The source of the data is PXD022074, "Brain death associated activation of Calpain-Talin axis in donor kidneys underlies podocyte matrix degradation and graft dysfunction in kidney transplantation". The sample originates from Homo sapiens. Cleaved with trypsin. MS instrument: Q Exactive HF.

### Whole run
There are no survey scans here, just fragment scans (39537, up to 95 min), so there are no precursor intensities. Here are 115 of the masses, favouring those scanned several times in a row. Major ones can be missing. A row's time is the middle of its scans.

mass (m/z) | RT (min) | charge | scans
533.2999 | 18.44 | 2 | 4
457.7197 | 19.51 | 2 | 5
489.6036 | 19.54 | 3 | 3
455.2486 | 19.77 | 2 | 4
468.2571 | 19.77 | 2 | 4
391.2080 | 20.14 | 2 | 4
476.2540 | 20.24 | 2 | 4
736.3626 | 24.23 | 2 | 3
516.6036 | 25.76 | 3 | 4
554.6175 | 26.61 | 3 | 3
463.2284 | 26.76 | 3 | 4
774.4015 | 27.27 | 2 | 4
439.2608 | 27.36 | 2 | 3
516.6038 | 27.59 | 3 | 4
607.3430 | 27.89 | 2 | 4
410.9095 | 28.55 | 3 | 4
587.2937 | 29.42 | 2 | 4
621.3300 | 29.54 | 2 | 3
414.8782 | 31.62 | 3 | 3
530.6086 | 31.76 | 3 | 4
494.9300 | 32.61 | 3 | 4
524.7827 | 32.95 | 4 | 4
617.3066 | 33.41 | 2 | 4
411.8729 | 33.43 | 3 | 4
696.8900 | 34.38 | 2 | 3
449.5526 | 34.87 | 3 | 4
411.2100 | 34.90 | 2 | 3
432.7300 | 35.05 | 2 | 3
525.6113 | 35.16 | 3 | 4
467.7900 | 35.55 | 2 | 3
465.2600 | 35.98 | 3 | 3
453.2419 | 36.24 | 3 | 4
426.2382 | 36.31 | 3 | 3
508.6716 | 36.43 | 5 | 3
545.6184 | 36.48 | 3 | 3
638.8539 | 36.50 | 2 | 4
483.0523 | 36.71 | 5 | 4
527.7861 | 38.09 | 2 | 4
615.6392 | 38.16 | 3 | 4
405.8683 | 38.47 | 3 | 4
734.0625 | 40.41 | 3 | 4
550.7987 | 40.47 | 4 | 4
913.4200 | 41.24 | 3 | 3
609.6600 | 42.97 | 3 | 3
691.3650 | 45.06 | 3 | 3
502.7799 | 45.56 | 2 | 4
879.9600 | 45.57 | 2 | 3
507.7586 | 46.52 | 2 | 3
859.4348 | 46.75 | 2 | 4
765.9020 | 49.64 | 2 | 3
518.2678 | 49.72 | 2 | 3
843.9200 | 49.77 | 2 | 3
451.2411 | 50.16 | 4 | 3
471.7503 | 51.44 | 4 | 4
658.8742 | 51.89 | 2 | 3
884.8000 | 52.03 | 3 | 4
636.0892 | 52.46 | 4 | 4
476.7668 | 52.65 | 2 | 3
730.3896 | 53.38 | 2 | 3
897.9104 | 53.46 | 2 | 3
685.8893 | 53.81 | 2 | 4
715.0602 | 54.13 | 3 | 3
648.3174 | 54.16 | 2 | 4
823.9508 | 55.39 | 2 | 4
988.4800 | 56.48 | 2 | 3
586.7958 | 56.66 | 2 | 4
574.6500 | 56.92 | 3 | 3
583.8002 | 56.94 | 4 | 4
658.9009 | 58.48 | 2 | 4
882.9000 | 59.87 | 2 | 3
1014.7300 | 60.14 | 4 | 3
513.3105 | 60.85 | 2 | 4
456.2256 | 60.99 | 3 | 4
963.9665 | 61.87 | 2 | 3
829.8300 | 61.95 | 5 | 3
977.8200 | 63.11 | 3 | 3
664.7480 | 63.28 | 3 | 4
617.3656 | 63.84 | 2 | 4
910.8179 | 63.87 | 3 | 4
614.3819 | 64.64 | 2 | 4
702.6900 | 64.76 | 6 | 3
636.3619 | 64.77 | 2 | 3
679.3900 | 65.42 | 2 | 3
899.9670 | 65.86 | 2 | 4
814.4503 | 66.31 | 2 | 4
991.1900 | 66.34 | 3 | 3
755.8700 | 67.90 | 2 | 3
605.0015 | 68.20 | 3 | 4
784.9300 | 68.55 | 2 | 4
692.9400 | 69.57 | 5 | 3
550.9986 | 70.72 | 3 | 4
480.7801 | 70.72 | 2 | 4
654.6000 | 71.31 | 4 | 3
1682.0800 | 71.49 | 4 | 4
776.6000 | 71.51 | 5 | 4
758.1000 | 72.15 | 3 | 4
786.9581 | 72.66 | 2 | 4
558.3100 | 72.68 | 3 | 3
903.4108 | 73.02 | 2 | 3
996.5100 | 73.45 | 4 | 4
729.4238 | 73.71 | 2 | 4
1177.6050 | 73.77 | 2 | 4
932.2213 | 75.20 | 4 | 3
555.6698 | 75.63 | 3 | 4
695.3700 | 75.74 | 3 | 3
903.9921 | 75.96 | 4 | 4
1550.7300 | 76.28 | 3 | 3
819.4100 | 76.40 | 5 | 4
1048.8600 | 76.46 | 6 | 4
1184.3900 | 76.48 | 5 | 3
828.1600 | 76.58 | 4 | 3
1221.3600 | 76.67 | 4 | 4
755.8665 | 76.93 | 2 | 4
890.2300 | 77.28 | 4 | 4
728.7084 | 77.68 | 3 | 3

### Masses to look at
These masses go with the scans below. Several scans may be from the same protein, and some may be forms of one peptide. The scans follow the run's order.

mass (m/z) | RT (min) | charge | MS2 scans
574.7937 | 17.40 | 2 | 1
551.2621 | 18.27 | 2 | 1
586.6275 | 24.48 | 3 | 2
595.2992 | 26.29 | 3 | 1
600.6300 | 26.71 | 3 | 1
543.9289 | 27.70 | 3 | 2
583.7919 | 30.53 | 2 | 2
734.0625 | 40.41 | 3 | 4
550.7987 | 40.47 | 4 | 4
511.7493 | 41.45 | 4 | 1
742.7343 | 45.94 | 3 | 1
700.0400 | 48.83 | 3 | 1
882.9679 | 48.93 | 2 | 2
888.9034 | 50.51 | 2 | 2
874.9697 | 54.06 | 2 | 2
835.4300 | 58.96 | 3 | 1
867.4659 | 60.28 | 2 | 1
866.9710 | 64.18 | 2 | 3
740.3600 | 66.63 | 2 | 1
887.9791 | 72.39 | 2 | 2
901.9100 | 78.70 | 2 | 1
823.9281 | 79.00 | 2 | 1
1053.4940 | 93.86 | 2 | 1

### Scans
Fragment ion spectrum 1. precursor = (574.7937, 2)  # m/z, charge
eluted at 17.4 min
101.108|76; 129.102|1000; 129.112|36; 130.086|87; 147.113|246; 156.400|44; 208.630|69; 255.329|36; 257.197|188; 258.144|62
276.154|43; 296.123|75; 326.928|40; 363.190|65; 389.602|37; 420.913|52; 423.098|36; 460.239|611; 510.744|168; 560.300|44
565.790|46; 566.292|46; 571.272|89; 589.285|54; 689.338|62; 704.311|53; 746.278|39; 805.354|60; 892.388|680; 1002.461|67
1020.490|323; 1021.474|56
Fragment annotation: y1 (147.113), y2 (276.154), y3 (363.190), y4 (460.239), y5 (589.285), y6 (704.311), y7 (805.354), y8 (892.388), y9 (1020.490), y9++ (510.744), b2 (257.197), b5 (560.300), b6 (689.338), b9 (1002.461), y1-H2O (129.102), y1-NH3 (130.086), y2-H2O (258.144), y5-H2O (571.272), a1 (101.108), prec-H2O++ (565.790), prec-H2O++ isotope (566.292)
Best match: KKSTDEPSEK
Reliability: 99%
From: Fructose-1,6-bisphosphatase 1 (FBP1, P09467)

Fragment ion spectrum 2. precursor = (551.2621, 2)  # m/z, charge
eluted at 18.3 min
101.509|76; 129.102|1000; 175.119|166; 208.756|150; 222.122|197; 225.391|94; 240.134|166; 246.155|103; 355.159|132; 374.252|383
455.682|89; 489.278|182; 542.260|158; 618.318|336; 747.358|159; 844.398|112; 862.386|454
Fragment annotation: y1 (175.119), y2 (246.155), y3 (374.252), y4 (489.278), y5 (618.318), y6 (747.358), y7 (862.386), b2 (240.134), b3 (355.159), b2-H2O (222.122), prec-H2O++ (542.260)
Best match: (pyro)-QKDEEDKAR
Reliability: 99%
From: AH receptor-interacting protein (AIP, O00170)

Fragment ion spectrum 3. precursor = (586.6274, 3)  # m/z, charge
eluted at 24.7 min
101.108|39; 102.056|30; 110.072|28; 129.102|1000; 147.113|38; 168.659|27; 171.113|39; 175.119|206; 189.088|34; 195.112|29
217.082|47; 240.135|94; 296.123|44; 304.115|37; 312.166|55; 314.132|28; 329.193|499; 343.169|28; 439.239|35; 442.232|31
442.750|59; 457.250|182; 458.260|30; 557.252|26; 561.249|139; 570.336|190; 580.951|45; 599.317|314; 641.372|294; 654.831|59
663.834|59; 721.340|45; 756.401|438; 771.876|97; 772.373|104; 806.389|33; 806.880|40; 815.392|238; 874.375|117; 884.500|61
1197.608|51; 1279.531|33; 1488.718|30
Fragment annotation: y1 (175.119), y3 (329.193), y4 (457.250), y5 (570.336), y6 (641.372), y7 (756.401), y8 (884.500), y8++ (442.750), y11 (1197.608), y11++ (599.317), y12++ (663.834), y13++ (721.340), y14++ (771.876), y15++ (815.392), b5 (561.249), b8 (874.375), y3-NH3 (312.166), y4-H2O (439.239), y12-H2O++ (654.831), y15-H2O++ (806.389), y15-NH3++ (806.880), a1 (101.108), prec-NH3+++ (580.951), internal ST (189.088), internal TD (217.082), internal EPS-H2O (296.123), internal STD (304.115), internal EPS (314.132), internal PSEK (442.232), internal PSEKD (557.252), imm E (102.056), y14++ isotope (772.373)
Best match: KSTDEPSEKDALQPGR
Reliability: 99%
From: Fructose-1,6-bisphosphatase 1 (FBP1, P09467)

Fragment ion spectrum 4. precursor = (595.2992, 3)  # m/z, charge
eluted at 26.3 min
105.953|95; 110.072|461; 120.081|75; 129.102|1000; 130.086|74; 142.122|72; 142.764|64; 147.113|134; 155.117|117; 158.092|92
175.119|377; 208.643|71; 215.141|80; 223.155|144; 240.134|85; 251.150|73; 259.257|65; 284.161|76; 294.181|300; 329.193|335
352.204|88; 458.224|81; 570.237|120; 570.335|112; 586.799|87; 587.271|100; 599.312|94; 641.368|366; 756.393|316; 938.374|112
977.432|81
Compared with scan 3, the neutral mass is about 26.02 Da heavier. Recurring here: scan 3's y1, y3, y5, y6, y7 and y11++. Moved by the same mass: that scan's b5 to 587.271.
Fragment annotation: y1 (175.119), y3 (329.193), y5 (570.335), y6 (641.368), y7 (756.393), y11++ (599.312), b1 (155.117), b4 (458.224), b5 (587.271), y1-NH3 (158.092), b5-NH3 (570.237)
Best match: (+26)-KSTDEPSEKDALQPGR
Reliability: 75%
From: Fructose-1,6-bisphosphatase 1 (FBP1, P09467), if the peptide is right

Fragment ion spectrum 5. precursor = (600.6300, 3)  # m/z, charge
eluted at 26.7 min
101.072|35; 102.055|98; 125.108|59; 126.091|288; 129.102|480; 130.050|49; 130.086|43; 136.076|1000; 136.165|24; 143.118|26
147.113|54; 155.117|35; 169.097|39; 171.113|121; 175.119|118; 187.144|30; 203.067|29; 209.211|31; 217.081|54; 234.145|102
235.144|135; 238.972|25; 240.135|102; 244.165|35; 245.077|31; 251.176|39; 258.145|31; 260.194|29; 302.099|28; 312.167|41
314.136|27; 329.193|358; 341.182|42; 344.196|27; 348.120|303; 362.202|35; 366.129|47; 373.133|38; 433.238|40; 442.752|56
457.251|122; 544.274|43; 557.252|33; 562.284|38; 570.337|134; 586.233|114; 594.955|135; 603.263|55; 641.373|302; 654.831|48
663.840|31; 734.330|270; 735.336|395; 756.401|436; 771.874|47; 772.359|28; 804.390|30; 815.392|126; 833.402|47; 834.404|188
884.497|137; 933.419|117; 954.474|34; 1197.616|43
Against scan 3, this peptide measures about 42.01 Da heavier. Recurring here: that scan's y6, y7, y8, y8++, y11, y12++, y14++ and y15++. Moved by the same mass: scan 3's b5 to 603.263.
Fragment annotation: y1 (175.119), y3 (329.193), y4 (457.251), y5 (570.337), y6 (641.373), y7 (756.401), y8 (884.497), y8++ (442.752), y11 (1197.616), y12++ (663.840), y14++ (771.874), y15++ (815.392), b1 (171.113), b2 (258.145), b5 (603.263), y3-NH3 (312.167), y12-H2O++ (654.831), b2-H2O (240.135), b3-H2O (341.182), b5-NH3 (586.233), b15-H2O++ (804.390), a1 (143.118), prec-NH3+++ (594.955), internal EPS (314.136), imm Q (101.072), imm E (102.055)
Best match: (ac)-KSTDEPSEKDALQPGR
Reliability: 85%
From: Fructose-1,6-bisphosphatase 1 (FBP1, P09467)

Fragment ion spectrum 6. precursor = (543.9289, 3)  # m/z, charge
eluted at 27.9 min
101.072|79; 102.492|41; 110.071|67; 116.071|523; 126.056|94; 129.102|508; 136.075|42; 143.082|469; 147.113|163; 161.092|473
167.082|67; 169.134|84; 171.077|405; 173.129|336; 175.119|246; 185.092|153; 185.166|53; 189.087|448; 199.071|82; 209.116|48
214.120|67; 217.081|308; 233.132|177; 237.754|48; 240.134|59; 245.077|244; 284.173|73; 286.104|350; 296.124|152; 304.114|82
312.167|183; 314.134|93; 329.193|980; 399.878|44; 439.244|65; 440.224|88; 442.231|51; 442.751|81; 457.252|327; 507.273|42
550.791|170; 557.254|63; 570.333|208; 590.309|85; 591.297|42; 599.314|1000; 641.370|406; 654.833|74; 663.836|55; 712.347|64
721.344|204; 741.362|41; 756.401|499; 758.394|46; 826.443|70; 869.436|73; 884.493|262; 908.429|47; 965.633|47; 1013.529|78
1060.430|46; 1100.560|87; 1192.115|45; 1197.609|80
Relative to scan 3, the neutral mass is about 128.10 Da lighter. Shared peaks include scan 3's y6, y7, y8, y8++, y11, y11++, y12++ and y13++.
Fragment annotation: y1 (175.119), y3 (329.193), y4 (457.252), y5 (570.333), y6 (641.370), y7 (756.401), y8 (884.493), y8++ (442.751), y9 (1013.529), y9++ (507.273), y10 (1100.560), y10++ (550.791), y11 (1197.609), y11++ (599.314), y12++ (663.836), y13++ (721.344), b2 (189.087), b3 (304.114), b10 (1060.430), y3-NH3 (312.167), y4-H2O (439.244), y4-NH3 (440.224), y11-H2O++ (590.309), y12-H2O++ (654.833), y13-H2O++ (712.347), b2-H2O (171.077), b3-H2O (286.104), a2 (161.092), internal PS-H2O (167.082), internal PS (185.092), internal TD-H2O (199.071), internal TD (217.081), internal DE (245.077), internal EPS-H2O (296.124), internal EPS (314.134), internal PSEK (442.231), internal PSEKD (557.254), imm Q (101.072)
Best match: STDEPSEKDALQPGR
Reliability: 99%
From: Fructose-1,6-bisphosphatase 1 (FBP1, P09467)

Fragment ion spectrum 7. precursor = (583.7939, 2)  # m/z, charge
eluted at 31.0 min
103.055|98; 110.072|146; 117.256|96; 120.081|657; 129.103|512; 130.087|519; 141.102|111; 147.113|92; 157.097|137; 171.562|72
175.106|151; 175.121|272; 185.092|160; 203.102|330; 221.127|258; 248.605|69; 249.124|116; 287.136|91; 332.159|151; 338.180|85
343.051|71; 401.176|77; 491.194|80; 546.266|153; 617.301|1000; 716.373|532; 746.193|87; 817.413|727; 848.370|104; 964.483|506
Fragment annotation: y1 (175.121), y4 (546.266), y5 (617.301), y6 (716.373), y7 (817.413), y8 (964.483), b2 (203.102), y2-NH3 (287.136), y3-NH3 (401.176), b2-H2O (185.092), b3-H2O (332.159), a2 (175.106), internal TF-CO (221.127), internal TF (249.124), imm F (120.081)
Best match: TTFTVAQNER
Reliability: 99%
From: Sulfotransferase 1A1 (SULT1A1, P50225) (or a close relative)

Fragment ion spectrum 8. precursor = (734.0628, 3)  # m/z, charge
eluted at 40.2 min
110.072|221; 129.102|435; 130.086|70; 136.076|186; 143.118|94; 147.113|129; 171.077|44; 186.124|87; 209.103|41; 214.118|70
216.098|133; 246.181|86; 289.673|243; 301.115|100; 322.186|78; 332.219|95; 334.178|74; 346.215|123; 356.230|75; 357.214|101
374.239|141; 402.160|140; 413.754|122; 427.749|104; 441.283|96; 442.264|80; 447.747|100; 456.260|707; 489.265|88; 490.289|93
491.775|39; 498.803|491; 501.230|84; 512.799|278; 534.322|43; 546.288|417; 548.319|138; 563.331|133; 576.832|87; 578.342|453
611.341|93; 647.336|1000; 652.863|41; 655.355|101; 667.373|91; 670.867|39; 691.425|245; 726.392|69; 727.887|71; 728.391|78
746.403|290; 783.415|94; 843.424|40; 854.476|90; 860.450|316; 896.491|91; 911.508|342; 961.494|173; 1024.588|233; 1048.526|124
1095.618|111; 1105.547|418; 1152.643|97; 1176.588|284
Fragment annotation: y1 (147.113), y2 (246.181), y3 (374.239), y4 (489.265), y5 (546.288), y6 (647.336), y7 (746.403), y8 (860.450), y9 (961.494), y10 (1048.526), y11 (1105.547), y12 (1176.588), b5 (441.283), b6 (578.342), b6++ (289.673), b7 (691.425), b7++ (346.215), b8 (854.476), b8++ (427.749), b9 (911.508), b9++ (456.260), b10 (1024.588), b10++ (512.799), b11 (1095.618), b11++ (548.319), b12 (1152.643), b12++ (576.832), b14++ (670.867), b15++ (727.887), y1-H2O (129.102), y1-NH3 (130.086), y3-H2O (356.230), y3-NH3 (357.214), y8-NH3 (843.424), b9-NH3++ (447.747), b13-H2O++ (611.341), prec-NH3+++ (728.391), internal NV-CO (186.124), internal AH (209.103), internal NV (214.118), internal TN (216.098), internal GDQ (301.115), internal IAH (322.186), internal LYG (334.178), internal TGDQ (402.160), imm H (110.072), imm Y (136.076)
Best match: KAGIAHLYGIAGSTNVTGDQVK
Reliability: 99%
From: Fructose-1,6-bisphosphatase 1 (FBP1, P09467)

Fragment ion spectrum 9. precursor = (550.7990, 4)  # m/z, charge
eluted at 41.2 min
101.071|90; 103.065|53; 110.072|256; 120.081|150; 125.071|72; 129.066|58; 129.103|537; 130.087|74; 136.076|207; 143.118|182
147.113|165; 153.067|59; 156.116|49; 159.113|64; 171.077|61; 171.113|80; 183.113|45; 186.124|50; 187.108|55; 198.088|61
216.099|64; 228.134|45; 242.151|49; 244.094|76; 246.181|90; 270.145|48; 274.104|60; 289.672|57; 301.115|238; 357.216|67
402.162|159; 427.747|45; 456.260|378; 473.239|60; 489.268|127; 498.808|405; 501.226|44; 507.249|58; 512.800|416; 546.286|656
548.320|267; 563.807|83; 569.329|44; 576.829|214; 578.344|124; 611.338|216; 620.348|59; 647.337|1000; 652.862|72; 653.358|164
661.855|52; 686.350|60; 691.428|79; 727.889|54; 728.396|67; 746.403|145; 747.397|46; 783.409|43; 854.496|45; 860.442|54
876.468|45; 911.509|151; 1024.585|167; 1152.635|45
The same neutral mass as scan 8, at another charge. The peaks in common include scan 8's b15++, y1, y2, y4, y5, y6, y7 and y8.
Fragment annotation: y1 (147.113), y2 (246.181), y4 (489.268), y5 (546.286), y6 (647.337), y7 (746.403), y8 (860.442), b6 (578.344), b6++ (289.672), b7 (691.428), b8 (854.496), b8++ (427.747), b9 (911.509), b9++ (456.260), b10 (1024.585), b10++ (512.800), b11++ (548.320), b12 (1152.635), b12++ (576.829), b13++ (620.348), b15++ (727.889), y1-H2O (129.103), y1-NH3 (130.087), y3-NH3 (357.216), y7-H2O (728.396), b2-NH3 (183.113), b13-H2O++ (611.338), b14-H2O++ (661.855), internal AG (129.066), internal GI-CO (143.118), internal GI (171.113), internal TN-H2O (198.088), internal TN (216.099), internal QV (228.134), internal AGI (242.151), internal DQ (244.094), internal TGD (274.104), internal GDQ (301.115), internal TGDQ (402.162), imm Q (101.071), imm H (110.072), imm Y (136.076)
Best match: KAGIAHLYGIAGSTNVTGDQVK
Reliability: 99%
From: Fructose-1,6-bisphosphatase 1 (FBP1, P09467)

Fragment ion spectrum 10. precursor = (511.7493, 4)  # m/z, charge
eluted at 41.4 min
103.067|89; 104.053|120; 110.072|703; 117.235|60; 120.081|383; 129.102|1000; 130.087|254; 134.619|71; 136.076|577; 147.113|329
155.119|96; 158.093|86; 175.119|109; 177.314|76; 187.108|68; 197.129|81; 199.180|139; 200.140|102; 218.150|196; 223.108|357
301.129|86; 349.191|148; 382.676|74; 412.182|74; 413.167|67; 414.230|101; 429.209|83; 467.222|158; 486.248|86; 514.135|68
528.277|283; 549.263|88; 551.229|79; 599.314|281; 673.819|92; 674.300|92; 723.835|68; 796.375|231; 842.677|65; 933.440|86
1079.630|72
Fragment annotation: y1 (147.113), y2 (218.150), y3 (349.191), y4 (486.248), y6 (796.375), y7 (933.440), y7++ (467.222), b4 (429.209), b5 (528.277), b6 (599.314), y1-H2O (129.102), y1-NH3 (130.087), y2-H2O (200.140), b4-NH3 (412.182), a2 (158.093), internal VS (187.108), internal YH (301.129), imm M (104.053), imm H (110.072), imm F (120.081), imm Y (136.076)
Best match: NAKDVAVSYYHFYHMAK
Reliability: 99%
From: Sulfotransferase 1A1 (SULT1A1, P50225) (or a close relative)

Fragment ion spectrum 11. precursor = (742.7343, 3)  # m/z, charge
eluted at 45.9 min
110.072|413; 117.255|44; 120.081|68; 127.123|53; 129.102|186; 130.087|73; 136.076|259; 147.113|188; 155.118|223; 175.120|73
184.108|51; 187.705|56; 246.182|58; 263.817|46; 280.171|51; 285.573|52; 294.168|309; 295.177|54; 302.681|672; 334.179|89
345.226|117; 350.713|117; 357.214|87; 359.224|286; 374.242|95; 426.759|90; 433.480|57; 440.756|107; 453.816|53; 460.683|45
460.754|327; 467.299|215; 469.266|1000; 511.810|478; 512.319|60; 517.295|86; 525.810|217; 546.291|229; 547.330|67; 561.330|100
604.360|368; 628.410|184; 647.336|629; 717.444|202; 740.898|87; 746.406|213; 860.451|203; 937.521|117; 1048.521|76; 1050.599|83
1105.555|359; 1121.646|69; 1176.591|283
Against scan 9, this peptide measures about 26.01 Da heavier. Recurring here: scan 9's y1, y2, y5, y6, y7 and y8. Moved by the same mass, divided by the ion's charge: that scan's b6 to 604.360, b6++ to 302.681, b7 to 717.444, b8++ to 440.756, b9 to 937.521.
Fragment annotation: y1 (147.113), y2 (246.182), y3 (374.242), y5 (546.291), y6 (647.336), y7 (746.406), y8 (860.451), y10 (1048.521), y11 (1105.555), y12 (1176.591), b1 (155.118), b5 (467.299), b6 (604.360), b6++ (302.681), b7 (717.444), b7++ (359.224), b8++ (440.756), b9 (937.521), b9++ (469.266), b10 (1050.599), b10++ (525.810), b11 (1121.646), b11++ (561.330), b15++ (740.898), y1-H2O (129.102), y1-NH3 (130.087), y3-NH3 (357.214), b6-NH3++ (294.168), b7-NH3++ (350.713), b9-NH3++ (460.754), b10-NH3++ (517.295), a1 (127.123), internal LYG (334.179), imm H (110.072), imm Y (136.076)
Best match: (+26)-KAGIAHLYGIAGSTNVTGDQVK
Reliability: 90%
From: Fructose-1,6-bisphosphatase 1 (FBP1, P09467)

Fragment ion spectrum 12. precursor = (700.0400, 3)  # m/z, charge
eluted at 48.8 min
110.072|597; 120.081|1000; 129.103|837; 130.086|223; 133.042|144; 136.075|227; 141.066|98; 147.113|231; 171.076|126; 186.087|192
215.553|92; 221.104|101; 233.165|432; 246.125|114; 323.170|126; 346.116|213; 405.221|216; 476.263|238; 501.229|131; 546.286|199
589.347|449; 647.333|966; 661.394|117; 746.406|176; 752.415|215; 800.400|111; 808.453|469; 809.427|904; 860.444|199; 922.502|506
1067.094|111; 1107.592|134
Compared with scan 11, the neutral mass is about 128.08 Da lighter. Shared peaks include scan 11's y1, y5, y6, y7 and y8. Shifted by that mass, divided by the ion's charge: scan 11's b7 to 589.347 (b6 here), b9 to 809.427 (b8 here), b9++ to 405.221 (b8++ here), b10 to 922.502 (b9 here).
Fragment annotation: y1 (147.113), y5 (546.286), y6 (647.333), y7 (746.406), y8 (860.444), b5 (476.263), b6 (589.347), b7 (752.415), b8 (809.427), b8++ (405.221), b9 (922.502), y1-H2O (129.103), y1-NH3 (130.086), imm H (110.072), imm Y (136.075)
Best match: (+26)-AGIAHLYGIAGSTNVTGDQVK
Reliability: 80%
From: Fructose-1,6-bisphosphatase 1 (FBP1, P09467), if the peptide is right

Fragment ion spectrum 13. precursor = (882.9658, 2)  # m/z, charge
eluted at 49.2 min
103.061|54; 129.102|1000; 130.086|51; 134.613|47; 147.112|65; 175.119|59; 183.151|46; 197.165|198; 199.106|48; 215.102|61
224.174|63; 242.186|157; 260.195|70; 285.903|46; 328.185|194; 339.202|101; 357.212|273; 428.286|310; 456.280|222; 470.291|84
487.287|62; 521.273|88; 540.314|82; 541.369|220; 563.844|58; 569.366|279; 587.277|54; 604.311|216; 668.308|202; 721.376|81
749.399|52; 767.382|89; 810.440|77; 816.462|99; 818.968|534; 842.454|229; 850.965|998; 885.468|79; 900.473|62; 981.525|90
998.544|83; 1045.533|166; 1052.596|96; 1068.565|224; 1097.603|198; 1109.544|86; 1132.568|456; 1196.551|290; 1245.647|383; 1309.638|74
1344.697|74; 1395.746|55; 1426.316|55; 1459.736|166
Fragment annotation: y1 (147.112), y2 (260.195), y4 (521.273), y5 (668.308), y6 (767.382), y9 (1109.544), y10 (1196.551), y11 (1309.638), b2 (242.186), b3 (357.212), b4 (456.280), b5 (569.366), b8 (885.468), b9 (998.544), b10 (1097.603), y1-H2O (129.102), y1-NH3 (130.086), y5-CH4SO (604.311), y7-CH4SO (816.462), y9-CH4SO (1045.533), y10-CH4SO (1132.568), y11-CH4SO (1245.647), y13-CH4SO (1459.736), b2-H2O (224.174), b3-H2O (339.202), b9-NH3 (981.525), b10-H2O++ (540.314), a4 (428.286), a5 (541.369), prec-CH4SO++ (850.965), internal LDV (328.185)
Best match: KLDVLSNDLVM(ox)NM(ox)LK
Reliability: 99%
From: Fructose-1,6-bisphosphatase 1 (FBP1, P09467)

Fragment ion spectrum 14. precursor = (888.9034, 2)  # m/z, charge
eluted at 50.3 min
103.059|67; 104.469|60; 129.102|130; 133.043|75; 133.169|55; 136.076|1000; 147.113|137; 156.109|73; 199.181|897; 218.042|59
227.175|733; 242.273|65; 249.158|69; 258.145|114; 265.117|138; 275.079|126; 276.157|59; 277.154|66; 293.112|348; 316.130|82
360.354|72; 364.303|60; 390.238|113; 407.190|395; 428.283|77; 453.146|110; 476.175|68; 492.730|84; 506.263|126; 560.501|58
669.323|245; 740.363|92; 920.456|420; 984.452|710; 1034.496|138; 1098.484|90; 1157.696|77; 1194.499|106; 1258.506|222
Fragment annotation: y1 (147.113), y2 (276.157), y4 (506.263), y5 (669.323), y6 (740.363), y8 (984.452), y8++ (492.730), y9 (1098.484), b2 (227.175), b3 (390.238), y1-H2O (129.102), y2-H2O (258.145), y8-CH4SO (920.456), y9-CH4SO (1034.496), a2 (199.181), internal LY-CO (249.158), internal YE-CO (265.117), internal C(cam)N (275.079), internal LY (277.154), internal YE (293.112), internal PM(ox)A (316.130), internal YEC(cam) (453.146), imm C(cam) (133.043), imm Y (136.076)
Best match: LLYEC(cam)NPM(ox)AYVMEK
Reliability: 99%
From: Fructose-1,6-bisphosphatase 1 (FBP1, P09467)

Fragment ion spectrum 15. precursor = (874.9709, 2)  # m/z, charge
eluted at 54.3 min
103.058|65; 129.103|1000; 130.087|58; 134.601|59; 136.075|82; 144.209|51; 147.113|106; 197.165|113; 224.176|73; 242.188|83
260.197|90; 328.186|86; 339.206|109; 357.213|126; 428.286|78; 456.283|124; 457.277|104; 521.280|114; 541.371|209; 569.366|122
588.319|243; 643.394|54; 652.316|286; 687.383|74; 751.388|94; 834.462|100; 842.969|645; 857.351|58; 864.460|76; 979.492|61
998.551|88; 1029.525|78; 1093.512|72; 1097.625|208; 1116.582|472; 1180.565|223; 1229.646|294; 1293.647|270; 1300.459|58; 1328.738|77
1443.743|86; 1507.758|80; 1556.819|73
Compared with scan 13, the neutral mass is about 15.99 Da lighter. The peaks in common include that scan's b3, b4, b5, b9, b10, y1, y2 and y4. Moved by the same mass: that scan's y5 to 652.316, y6 to 751.388, y10 to 1180.565, y11 to 1293.647.
Fragment annotation: y1 (147.113), y2 (260.197), y4 (521.280), y5 (652.316), y6 (751.388), y7 (864.460), y8 (979.492), y10 (1180.565), y11 (1293.647), y13 (1507.758), b2 (242.188), b3 (357.213), b4 (456.283), b5 (569.366), b9 (998.551), b10 (1097.625), y1-H2O (129.103), y1-NH3 (130.087), y4-CH4SO (457.277), y5-CH4SO (588.319), y6-CH4SO (687.383), y13-CH4SO (1443.743), b2-H2O (224.176), b3-H2O (339.206), a4 (428.286), a5 (541.371), prec-CH4SO++ (842.969), internal LDV (328.186)
Best match: KLDVLSNDLVMNM(ox)LK
Reliability: 85%
Competing matches: KLDVLSNDLVM(ox)NMLK - 10%
The peaks do not settle the modification site.
From: Fructose-1,6-bisphosphatase 1 (FBP1, P09467)

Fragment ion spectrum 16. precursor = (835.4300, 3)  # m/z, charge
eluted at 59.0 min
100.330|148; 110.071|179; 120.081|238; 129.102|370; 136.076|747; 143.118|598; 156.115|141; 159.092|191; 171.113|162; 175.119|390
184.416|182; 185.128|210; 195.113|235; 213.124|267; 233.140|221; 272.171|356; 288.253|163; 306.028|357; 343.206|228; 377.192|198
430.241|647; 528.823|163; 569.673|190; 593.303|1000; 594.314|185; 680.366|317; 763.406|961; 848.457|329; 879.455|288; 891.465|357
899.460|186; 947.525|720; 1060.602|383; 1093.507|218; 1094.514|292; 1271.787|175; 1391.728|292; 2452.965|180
Fragment annotation: -
Best match: no peptide assigned

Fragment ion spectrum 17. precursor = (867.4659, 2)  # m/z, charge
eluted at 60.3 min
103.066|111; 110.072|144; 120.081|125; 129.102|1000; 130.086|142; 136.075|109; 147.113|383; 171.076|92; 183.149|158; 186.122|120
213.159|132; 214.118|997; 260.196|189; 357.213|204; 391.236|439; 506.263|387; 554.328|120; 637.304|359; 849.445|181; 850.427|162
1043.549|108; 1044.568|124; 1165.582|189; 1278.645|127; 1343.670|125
Relative to scan 15, the neutral mass is about 15.01 Da lighter. Recurring here: that scan's b3, y1 and y2. Moved by the same mass: that scan's y4 to 506.263, y5 to 637.304, y7 to 849.445, y11 to 1278.645.
Fragment annotation: y1 (147.113), y2 (260.196), y3 (391.236), y4 (506.263), y5 (637.304), y7 (849.445), y11 (1278.645), b3 (357.213), b12 (1343.670), y1-H2O (129.102), y1-NH3 (130.086), internal VL (213.159)
Best match: KLDVLSNDLVMN(deam)MLK
Reliability: 99%
From: Fructose-1,6-bisphosphatase 1 (FBP1, P09467)

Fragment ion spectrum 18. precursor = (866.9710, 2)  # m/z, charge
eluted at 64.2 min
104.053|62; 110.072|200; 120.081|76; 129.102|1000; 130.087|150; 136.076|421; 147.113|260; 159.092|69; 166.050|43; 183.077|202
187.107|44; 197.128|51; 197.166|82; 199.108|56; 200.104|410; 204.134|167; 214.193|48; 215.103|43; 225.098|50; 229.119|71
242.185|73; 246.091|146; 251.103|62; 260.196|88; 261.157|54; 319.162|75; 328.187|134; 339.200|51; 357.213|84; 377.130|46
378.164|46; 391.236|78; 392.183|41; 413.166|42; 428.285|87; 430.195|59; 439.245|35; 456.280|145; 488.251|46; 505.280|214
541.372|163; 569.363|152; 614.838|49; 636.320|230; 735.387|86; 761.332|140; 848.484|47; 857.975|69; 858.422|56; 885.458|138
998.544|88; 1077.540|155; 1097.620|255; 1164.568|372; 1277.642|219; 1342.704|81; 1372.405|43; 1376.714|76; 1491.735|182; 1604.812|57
Relative to scan 17, this peptide measures about 0.99 Da lighter. Recurring here: that scan's b3, y1, y2 and y3. Shifted by that mass: that scan's b12 to 1342.704, y4 to 505.280, y5 to 636.320, y11 to 1277.642.
Fragment annotation: y1 (147.113), y2 (260.196), y3 (391.236), y4 (505.280), y5 (636.320), y6 (735.387), y7 (848.484), y9 (1077.540), y10 (1164.568), y11 (1277.642), y12 (1376.714), y13 (1491.735), y14 (1604.812), b2 (242.185), b3 (357.213), b4 (456.280), b5 (569.363), b8 (885.458), b9 (998.544), b10 (1097.620), b11++ (614.838), b12 (1342.704), y1-H2O (129.102), y1-NH3 (130.087), y4-NH3 (488.251), b3-H2O (339.200), a2 (214.193), a4 (428.285), a5 (541.372), prec-H2O++ (857.975), internal DV-CO (187.107), internal DV (215.103), internal LD (229.119), internal MN (246.091), internal LDV (328.187), internal MNM (377.130), imm M (104.053)
Best match: KLDVLSNDLVMNMLK
Reliability: 99%
From: Fructose-1,6-bisphosphatase 1 (FBP1, P09467)

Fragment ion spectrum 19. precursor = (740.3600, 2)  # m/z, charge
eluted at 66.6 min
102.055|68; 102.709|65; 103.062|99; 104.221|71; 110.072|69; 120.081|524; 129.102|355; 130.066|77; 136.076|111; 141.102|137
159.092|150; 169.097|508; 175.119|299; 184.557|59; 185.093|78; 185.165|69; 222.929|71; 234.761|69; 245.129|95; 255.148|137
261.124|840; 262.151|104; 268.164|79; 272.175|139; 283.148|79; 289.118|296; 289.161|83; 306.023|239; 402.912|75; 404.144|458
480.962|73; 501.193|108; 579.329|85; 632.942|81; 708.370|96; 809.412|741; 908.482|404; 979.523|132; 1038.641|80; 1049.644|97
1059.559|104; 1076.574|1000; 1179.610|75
Fragment annotation: y1 (175.119), y4 (579.329), y5 (708.370), y6 (809.412), y7 (908.482), y8 (979.523), y9 (1076.574), b2 (289.118), b3 (404.144), b4 (501.193), y9-NH3 (1059.559), a2 (261.124), internal PA-CO (141.102), internal PA (169.097), internal PAV (268.164), imm E (102.055), imm F (120.081), imm Y (136.076)
Best match: (+26)-DFDPAVTEYIQR
Reliability: 85%
From: Fructose-1,6-bisphosphatase 1 (FBP1, P09467)

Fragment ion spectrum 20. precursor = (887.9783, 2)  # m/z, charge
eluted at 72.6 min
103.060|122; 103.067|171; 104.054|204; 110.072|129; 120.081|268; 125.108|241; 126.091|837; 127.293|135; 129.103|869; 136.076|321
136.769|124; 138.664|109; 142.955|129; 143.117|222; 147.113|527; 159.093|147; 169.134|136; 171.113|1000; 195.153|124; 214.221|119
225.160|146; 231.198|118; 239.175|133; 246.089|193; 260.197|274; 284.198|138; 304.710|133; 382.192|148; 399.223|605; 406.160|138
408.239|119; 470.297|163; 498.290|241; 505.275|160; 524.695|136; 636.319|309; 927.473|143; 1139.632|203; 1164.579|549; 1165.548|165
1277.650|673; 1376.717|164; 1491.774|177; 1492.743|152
Against scan 18, the neutral mass is about 42.01 Da heavier. Recurring here: scan 18's y1, y2, y4, y5, y10, y11 and y12. Moved by the same mass: that scan's b2 to 284.198, b3 to 399.223, b4 to 498.290, b8 to 927.473, b10 to 1139.632.
Fragment annotation: y1 (147.113), y2 (260.197), y4 (505.275), y5 (636.319), y10 (1164.579), y11 (1277.650), y12 (1376.717), y13 (1491.774), b1 (171.113), b2 (284.198), b3 (399.223), b4 (498.290), b8 (927.473), b10 (1139.632), y1-H2O (129.103), b3-NH3 (382.192), a1 (143.117), a4 (470.297), internal MN (246.089), imm M (104.054)
Best match: (ac)-KLDVLSNDLVMNMLK
Reliability: 85%
From: Fructose-1,6-bisphosphatase 1 (FBP1, P09467)

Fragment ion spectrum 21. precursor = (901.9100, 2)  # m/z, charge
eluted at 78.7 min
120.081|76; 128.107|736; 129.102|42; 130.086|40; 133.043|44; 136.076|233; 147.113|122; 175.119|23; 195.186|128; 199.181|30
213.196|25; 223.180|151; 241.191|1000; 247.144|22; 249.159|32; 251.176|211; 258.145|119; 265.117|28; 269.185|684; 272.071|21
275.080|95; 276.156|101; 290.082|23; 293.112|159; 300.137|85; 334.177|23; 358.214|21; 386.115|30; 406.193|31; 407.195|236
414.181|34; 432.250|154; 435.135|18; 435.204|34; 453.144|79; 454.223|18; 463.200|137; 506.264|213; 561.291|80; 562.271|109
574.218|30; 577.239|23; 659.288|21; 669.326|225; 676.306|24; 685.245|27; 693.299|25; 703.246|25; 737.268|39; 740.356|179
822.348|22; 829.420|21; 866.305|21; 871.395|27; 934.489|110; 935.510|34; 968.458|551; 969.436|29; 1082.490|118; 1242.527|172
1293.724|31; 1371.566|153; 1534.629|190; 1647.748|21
Compared with scan 14, this peptide measures about 26.01 Da heavier. The peaks in common include that scan's y1, y2, y4, y5 and y6.
Fragment annotation: y1 (147.113), y2 (276.156), y3 (407.195), y4 (506.264), y5 (669.326), y6 (740.356), y7 (871.395), y8 (968.458), y9 (1082.490), y10 (1242.527), y11 (1371.566), y12 (1534.629), b2 (269.185), b3 (432.250), b4 (561.291), y1-H2O (129.102), y1-NH3 (130.086), y2-H2O (258.145), b2-H2O (251.176), a1 (128.107), a2 (241.191), internal YE-CO (265.117), internal EC(cam)-H2O (272.071), internal C(cam)N (275.080), internal EC(cam) (290.082), internal YE (293.112), internal PMA (300.137), internal AYV (334.177), internal LYE (406.193), internal NPMA (414.181), internal YEC(cam)-H2O (435.135), internal YEC(cam) (453.144), internal PMAY (463.200), internal PMAYV (562.271), imm C(cam) (133.043), imm Y (136.076)
Best match: (ac)-LLYEC(cam)NPMAYVMEK
Reliability: 80%
From: Fructose-1,6-bisphosphatase 1 (FBP1, P09467), if the peptide is right

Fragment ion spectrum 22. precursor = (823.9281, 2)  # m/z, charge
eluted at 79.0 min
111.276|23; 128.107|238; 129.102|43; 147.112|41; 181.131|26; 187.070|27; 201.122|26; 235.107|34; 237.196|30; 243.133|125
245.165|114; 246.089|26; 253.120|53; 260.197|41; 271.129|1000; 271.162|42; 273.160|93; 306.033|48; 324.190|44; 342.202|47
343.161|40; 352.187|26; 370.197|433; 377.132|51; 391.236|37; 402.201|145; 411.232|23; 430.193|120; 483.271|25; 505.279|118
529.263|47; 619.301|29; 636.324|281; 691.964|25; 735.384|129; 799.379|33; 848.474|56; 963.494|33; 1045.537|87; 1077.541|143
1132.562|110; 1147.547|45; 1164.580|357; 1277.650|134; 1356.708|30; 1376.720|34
Against scan 20, this peptide measures about 128.10 Da lighter. Shared peaks include that scan's y1, y2, y4, y5, y10, y11 and y12. Shifted by that mass: that scan's b3 to 271.129 (b2 here), b4 to 370.197 (b3 here), b8 to 799.379 (b7 here).
Fragment annotation: y1 (147.112), y2 (260.197), y3 (391.236), y4 (505.279), y5 (636.324), y6 (735.384), y7 (848.474), y8 (963.494), y9 (1077.541), y10 (1164.580), y11 (1277.650), y12 (1376.720), b2 (271.129), b3 (370.197), b7 (799.379), y1-H2O (129.102), y5-NH3 (619.301), y10-NH3 (1147.547), b2-H2O (253.120), b3-H2O (352.187), a1 (128.107), a2 (243.133), a3 (342.202), internal LS (201.122), internal MN (246.089), internal NDL (343.161), internal MNM (377.132), internal LSND (430.193)
Best match: (ac)-LDVLSNDLVMNMLK
Reliability: 80%
From: Fructose-1,6-bisphosphatase 1 (FBP1, P09467), if the peptide is right

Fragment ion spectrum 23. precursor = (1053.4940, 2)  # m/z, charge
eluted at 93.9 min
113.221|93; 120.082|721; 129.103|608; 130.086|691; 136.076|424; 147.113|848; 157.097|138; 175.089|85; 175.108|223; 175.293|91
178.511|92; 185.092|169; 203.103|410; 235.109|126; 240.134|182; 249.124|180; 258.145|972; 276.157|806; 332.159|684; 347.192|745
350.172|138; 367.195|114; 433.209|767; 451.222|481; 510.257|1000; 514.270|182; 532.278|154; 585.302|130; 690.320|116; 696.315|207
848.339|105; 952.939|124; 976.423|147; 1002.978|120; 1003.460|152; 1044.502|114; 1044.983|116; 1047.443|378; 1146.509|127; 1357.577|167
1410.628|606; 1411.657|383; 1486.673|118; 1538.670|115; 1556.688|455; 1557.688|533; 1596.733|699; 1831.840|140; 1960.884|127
Fragment annotation: y1 (147.113), y2 (276.157), y3 (347.192), y4 (510.257), y6 (696.315), y13 (1556.688), y17++ (1002.978), b2 (203.103), b3 (350.172), b4 (451.222), b14 (1596.733), y1-H2O (129.103), y1-NH3 (130.086), y2-H2O (258.145), y13-H2O (1538.670), b2-H2O (185.092), b3-H2O (332.159), b4-H2O (433.209), b5-H2O (532.278), a2 (175.108), prec-H2O++ (1044.502), prec-NH3++ (1044.983), internal YA (235.109), internal TF (249.124), imm F (120.082), imm Y (136.076), y13 isotope (1557.688)
Best match: TTFTVAQNERFDADYAEK
Reliability: 99%
From: Sulfotransferase 1A1 (SULT1A1, P50225) (or a close relative)

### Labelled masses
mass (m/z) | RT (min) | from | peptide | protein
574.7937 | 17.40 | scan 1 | KKSTDEPSEK | FBP1
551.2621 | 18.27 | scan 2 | (pyro)-QKDEEDKAR | AIP
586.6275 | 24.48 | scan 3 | KSTDEPSEKDALQPGR | FBP1
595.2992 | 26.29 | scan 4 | (+26)-KSTDEPSEKDALQPGR (uncertain) | FBP1, if the peptide is right
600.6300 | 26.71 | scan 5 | (ac)-KSTDEPSEKDALQPGR | FBP1
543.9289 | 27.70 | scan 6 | STDEPSEKDALQPGR | FBP1
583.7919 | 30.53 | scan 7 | TTFTVAQNER | SULT1A1 (or a close relative)
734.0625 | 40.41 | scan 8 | KAGIAHLYGIAGSTNVTGDQVK | FBP1
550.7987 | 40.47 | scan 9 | KAGIAHLYGIAGSTNVTGDQVK | FBP1
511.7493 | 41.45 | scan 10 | NAKDVAVSYYHFYHMAK | SULT1A1 (or a close relative)
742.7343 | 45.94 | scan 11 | (+26)-KAGIAHLYGIAGSTNVTGDQVK | FBP1
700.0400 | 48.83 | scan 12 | (+26)-AGIAHLYGIAGSTNVTGDQVK (uncertain) | FBP1, if the peptide is right
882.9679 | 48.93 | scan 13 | KLDVLSNDLVM(ox)NM(ox)LK | FBP1
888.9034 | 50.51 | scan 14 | LLYEC(cam)NPM(ox)AYVMEK | FBP1
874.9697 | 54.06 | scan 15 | KLDVLSNDLVMNM(ox)LK (site uncertain) | FBP1
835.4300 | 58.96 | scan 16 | no label | -
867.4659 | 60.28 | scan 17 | KLDVLSNDLVMN(deam)MLK | FBP1
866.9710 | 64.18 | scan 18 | KLDVLSNDLVMNMLK | FBP1
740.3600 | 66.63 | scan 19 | (+26)-DFDPAVTEYIQR | FBP1
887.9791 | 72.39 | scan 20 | (ac)-KLDVLSNDLVMNMLK | FBP1
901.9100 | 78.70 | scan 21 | (ac)-LLYEC(cam)NPMAYVMEK (uncertain) | FBP1, if the peptide is right
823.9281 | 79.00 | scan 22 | (ac)-LDVLSNDLVMNMLK (uncertain) | FBP1, if the peptide is right
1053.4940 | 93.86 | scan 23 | TTFTVAQNERFDADYAEK | SULT1A1 (or a close relative)

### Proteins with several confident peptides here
- Scans 1, 3, 5, 6, 8, 9, 11, 13, 14, 15, 17, 18, 19 and 20: 7 peptides of Fructose-1,6-bisphosphatase 1 (FBP1, P09467). These scans cover residues 51-87, 142-158, 219-230 and 278-291 of its 338 residues. Scans 4, 12, 21 and 22 may belong here too.
- Scans 7, 10 and 23: 3 peptides of Sulfotransferase 1A1 (SULT1A1, P50225). These scans cover residues 131-147 and 266-283 of its 295 residues. Each could also come from a close relative.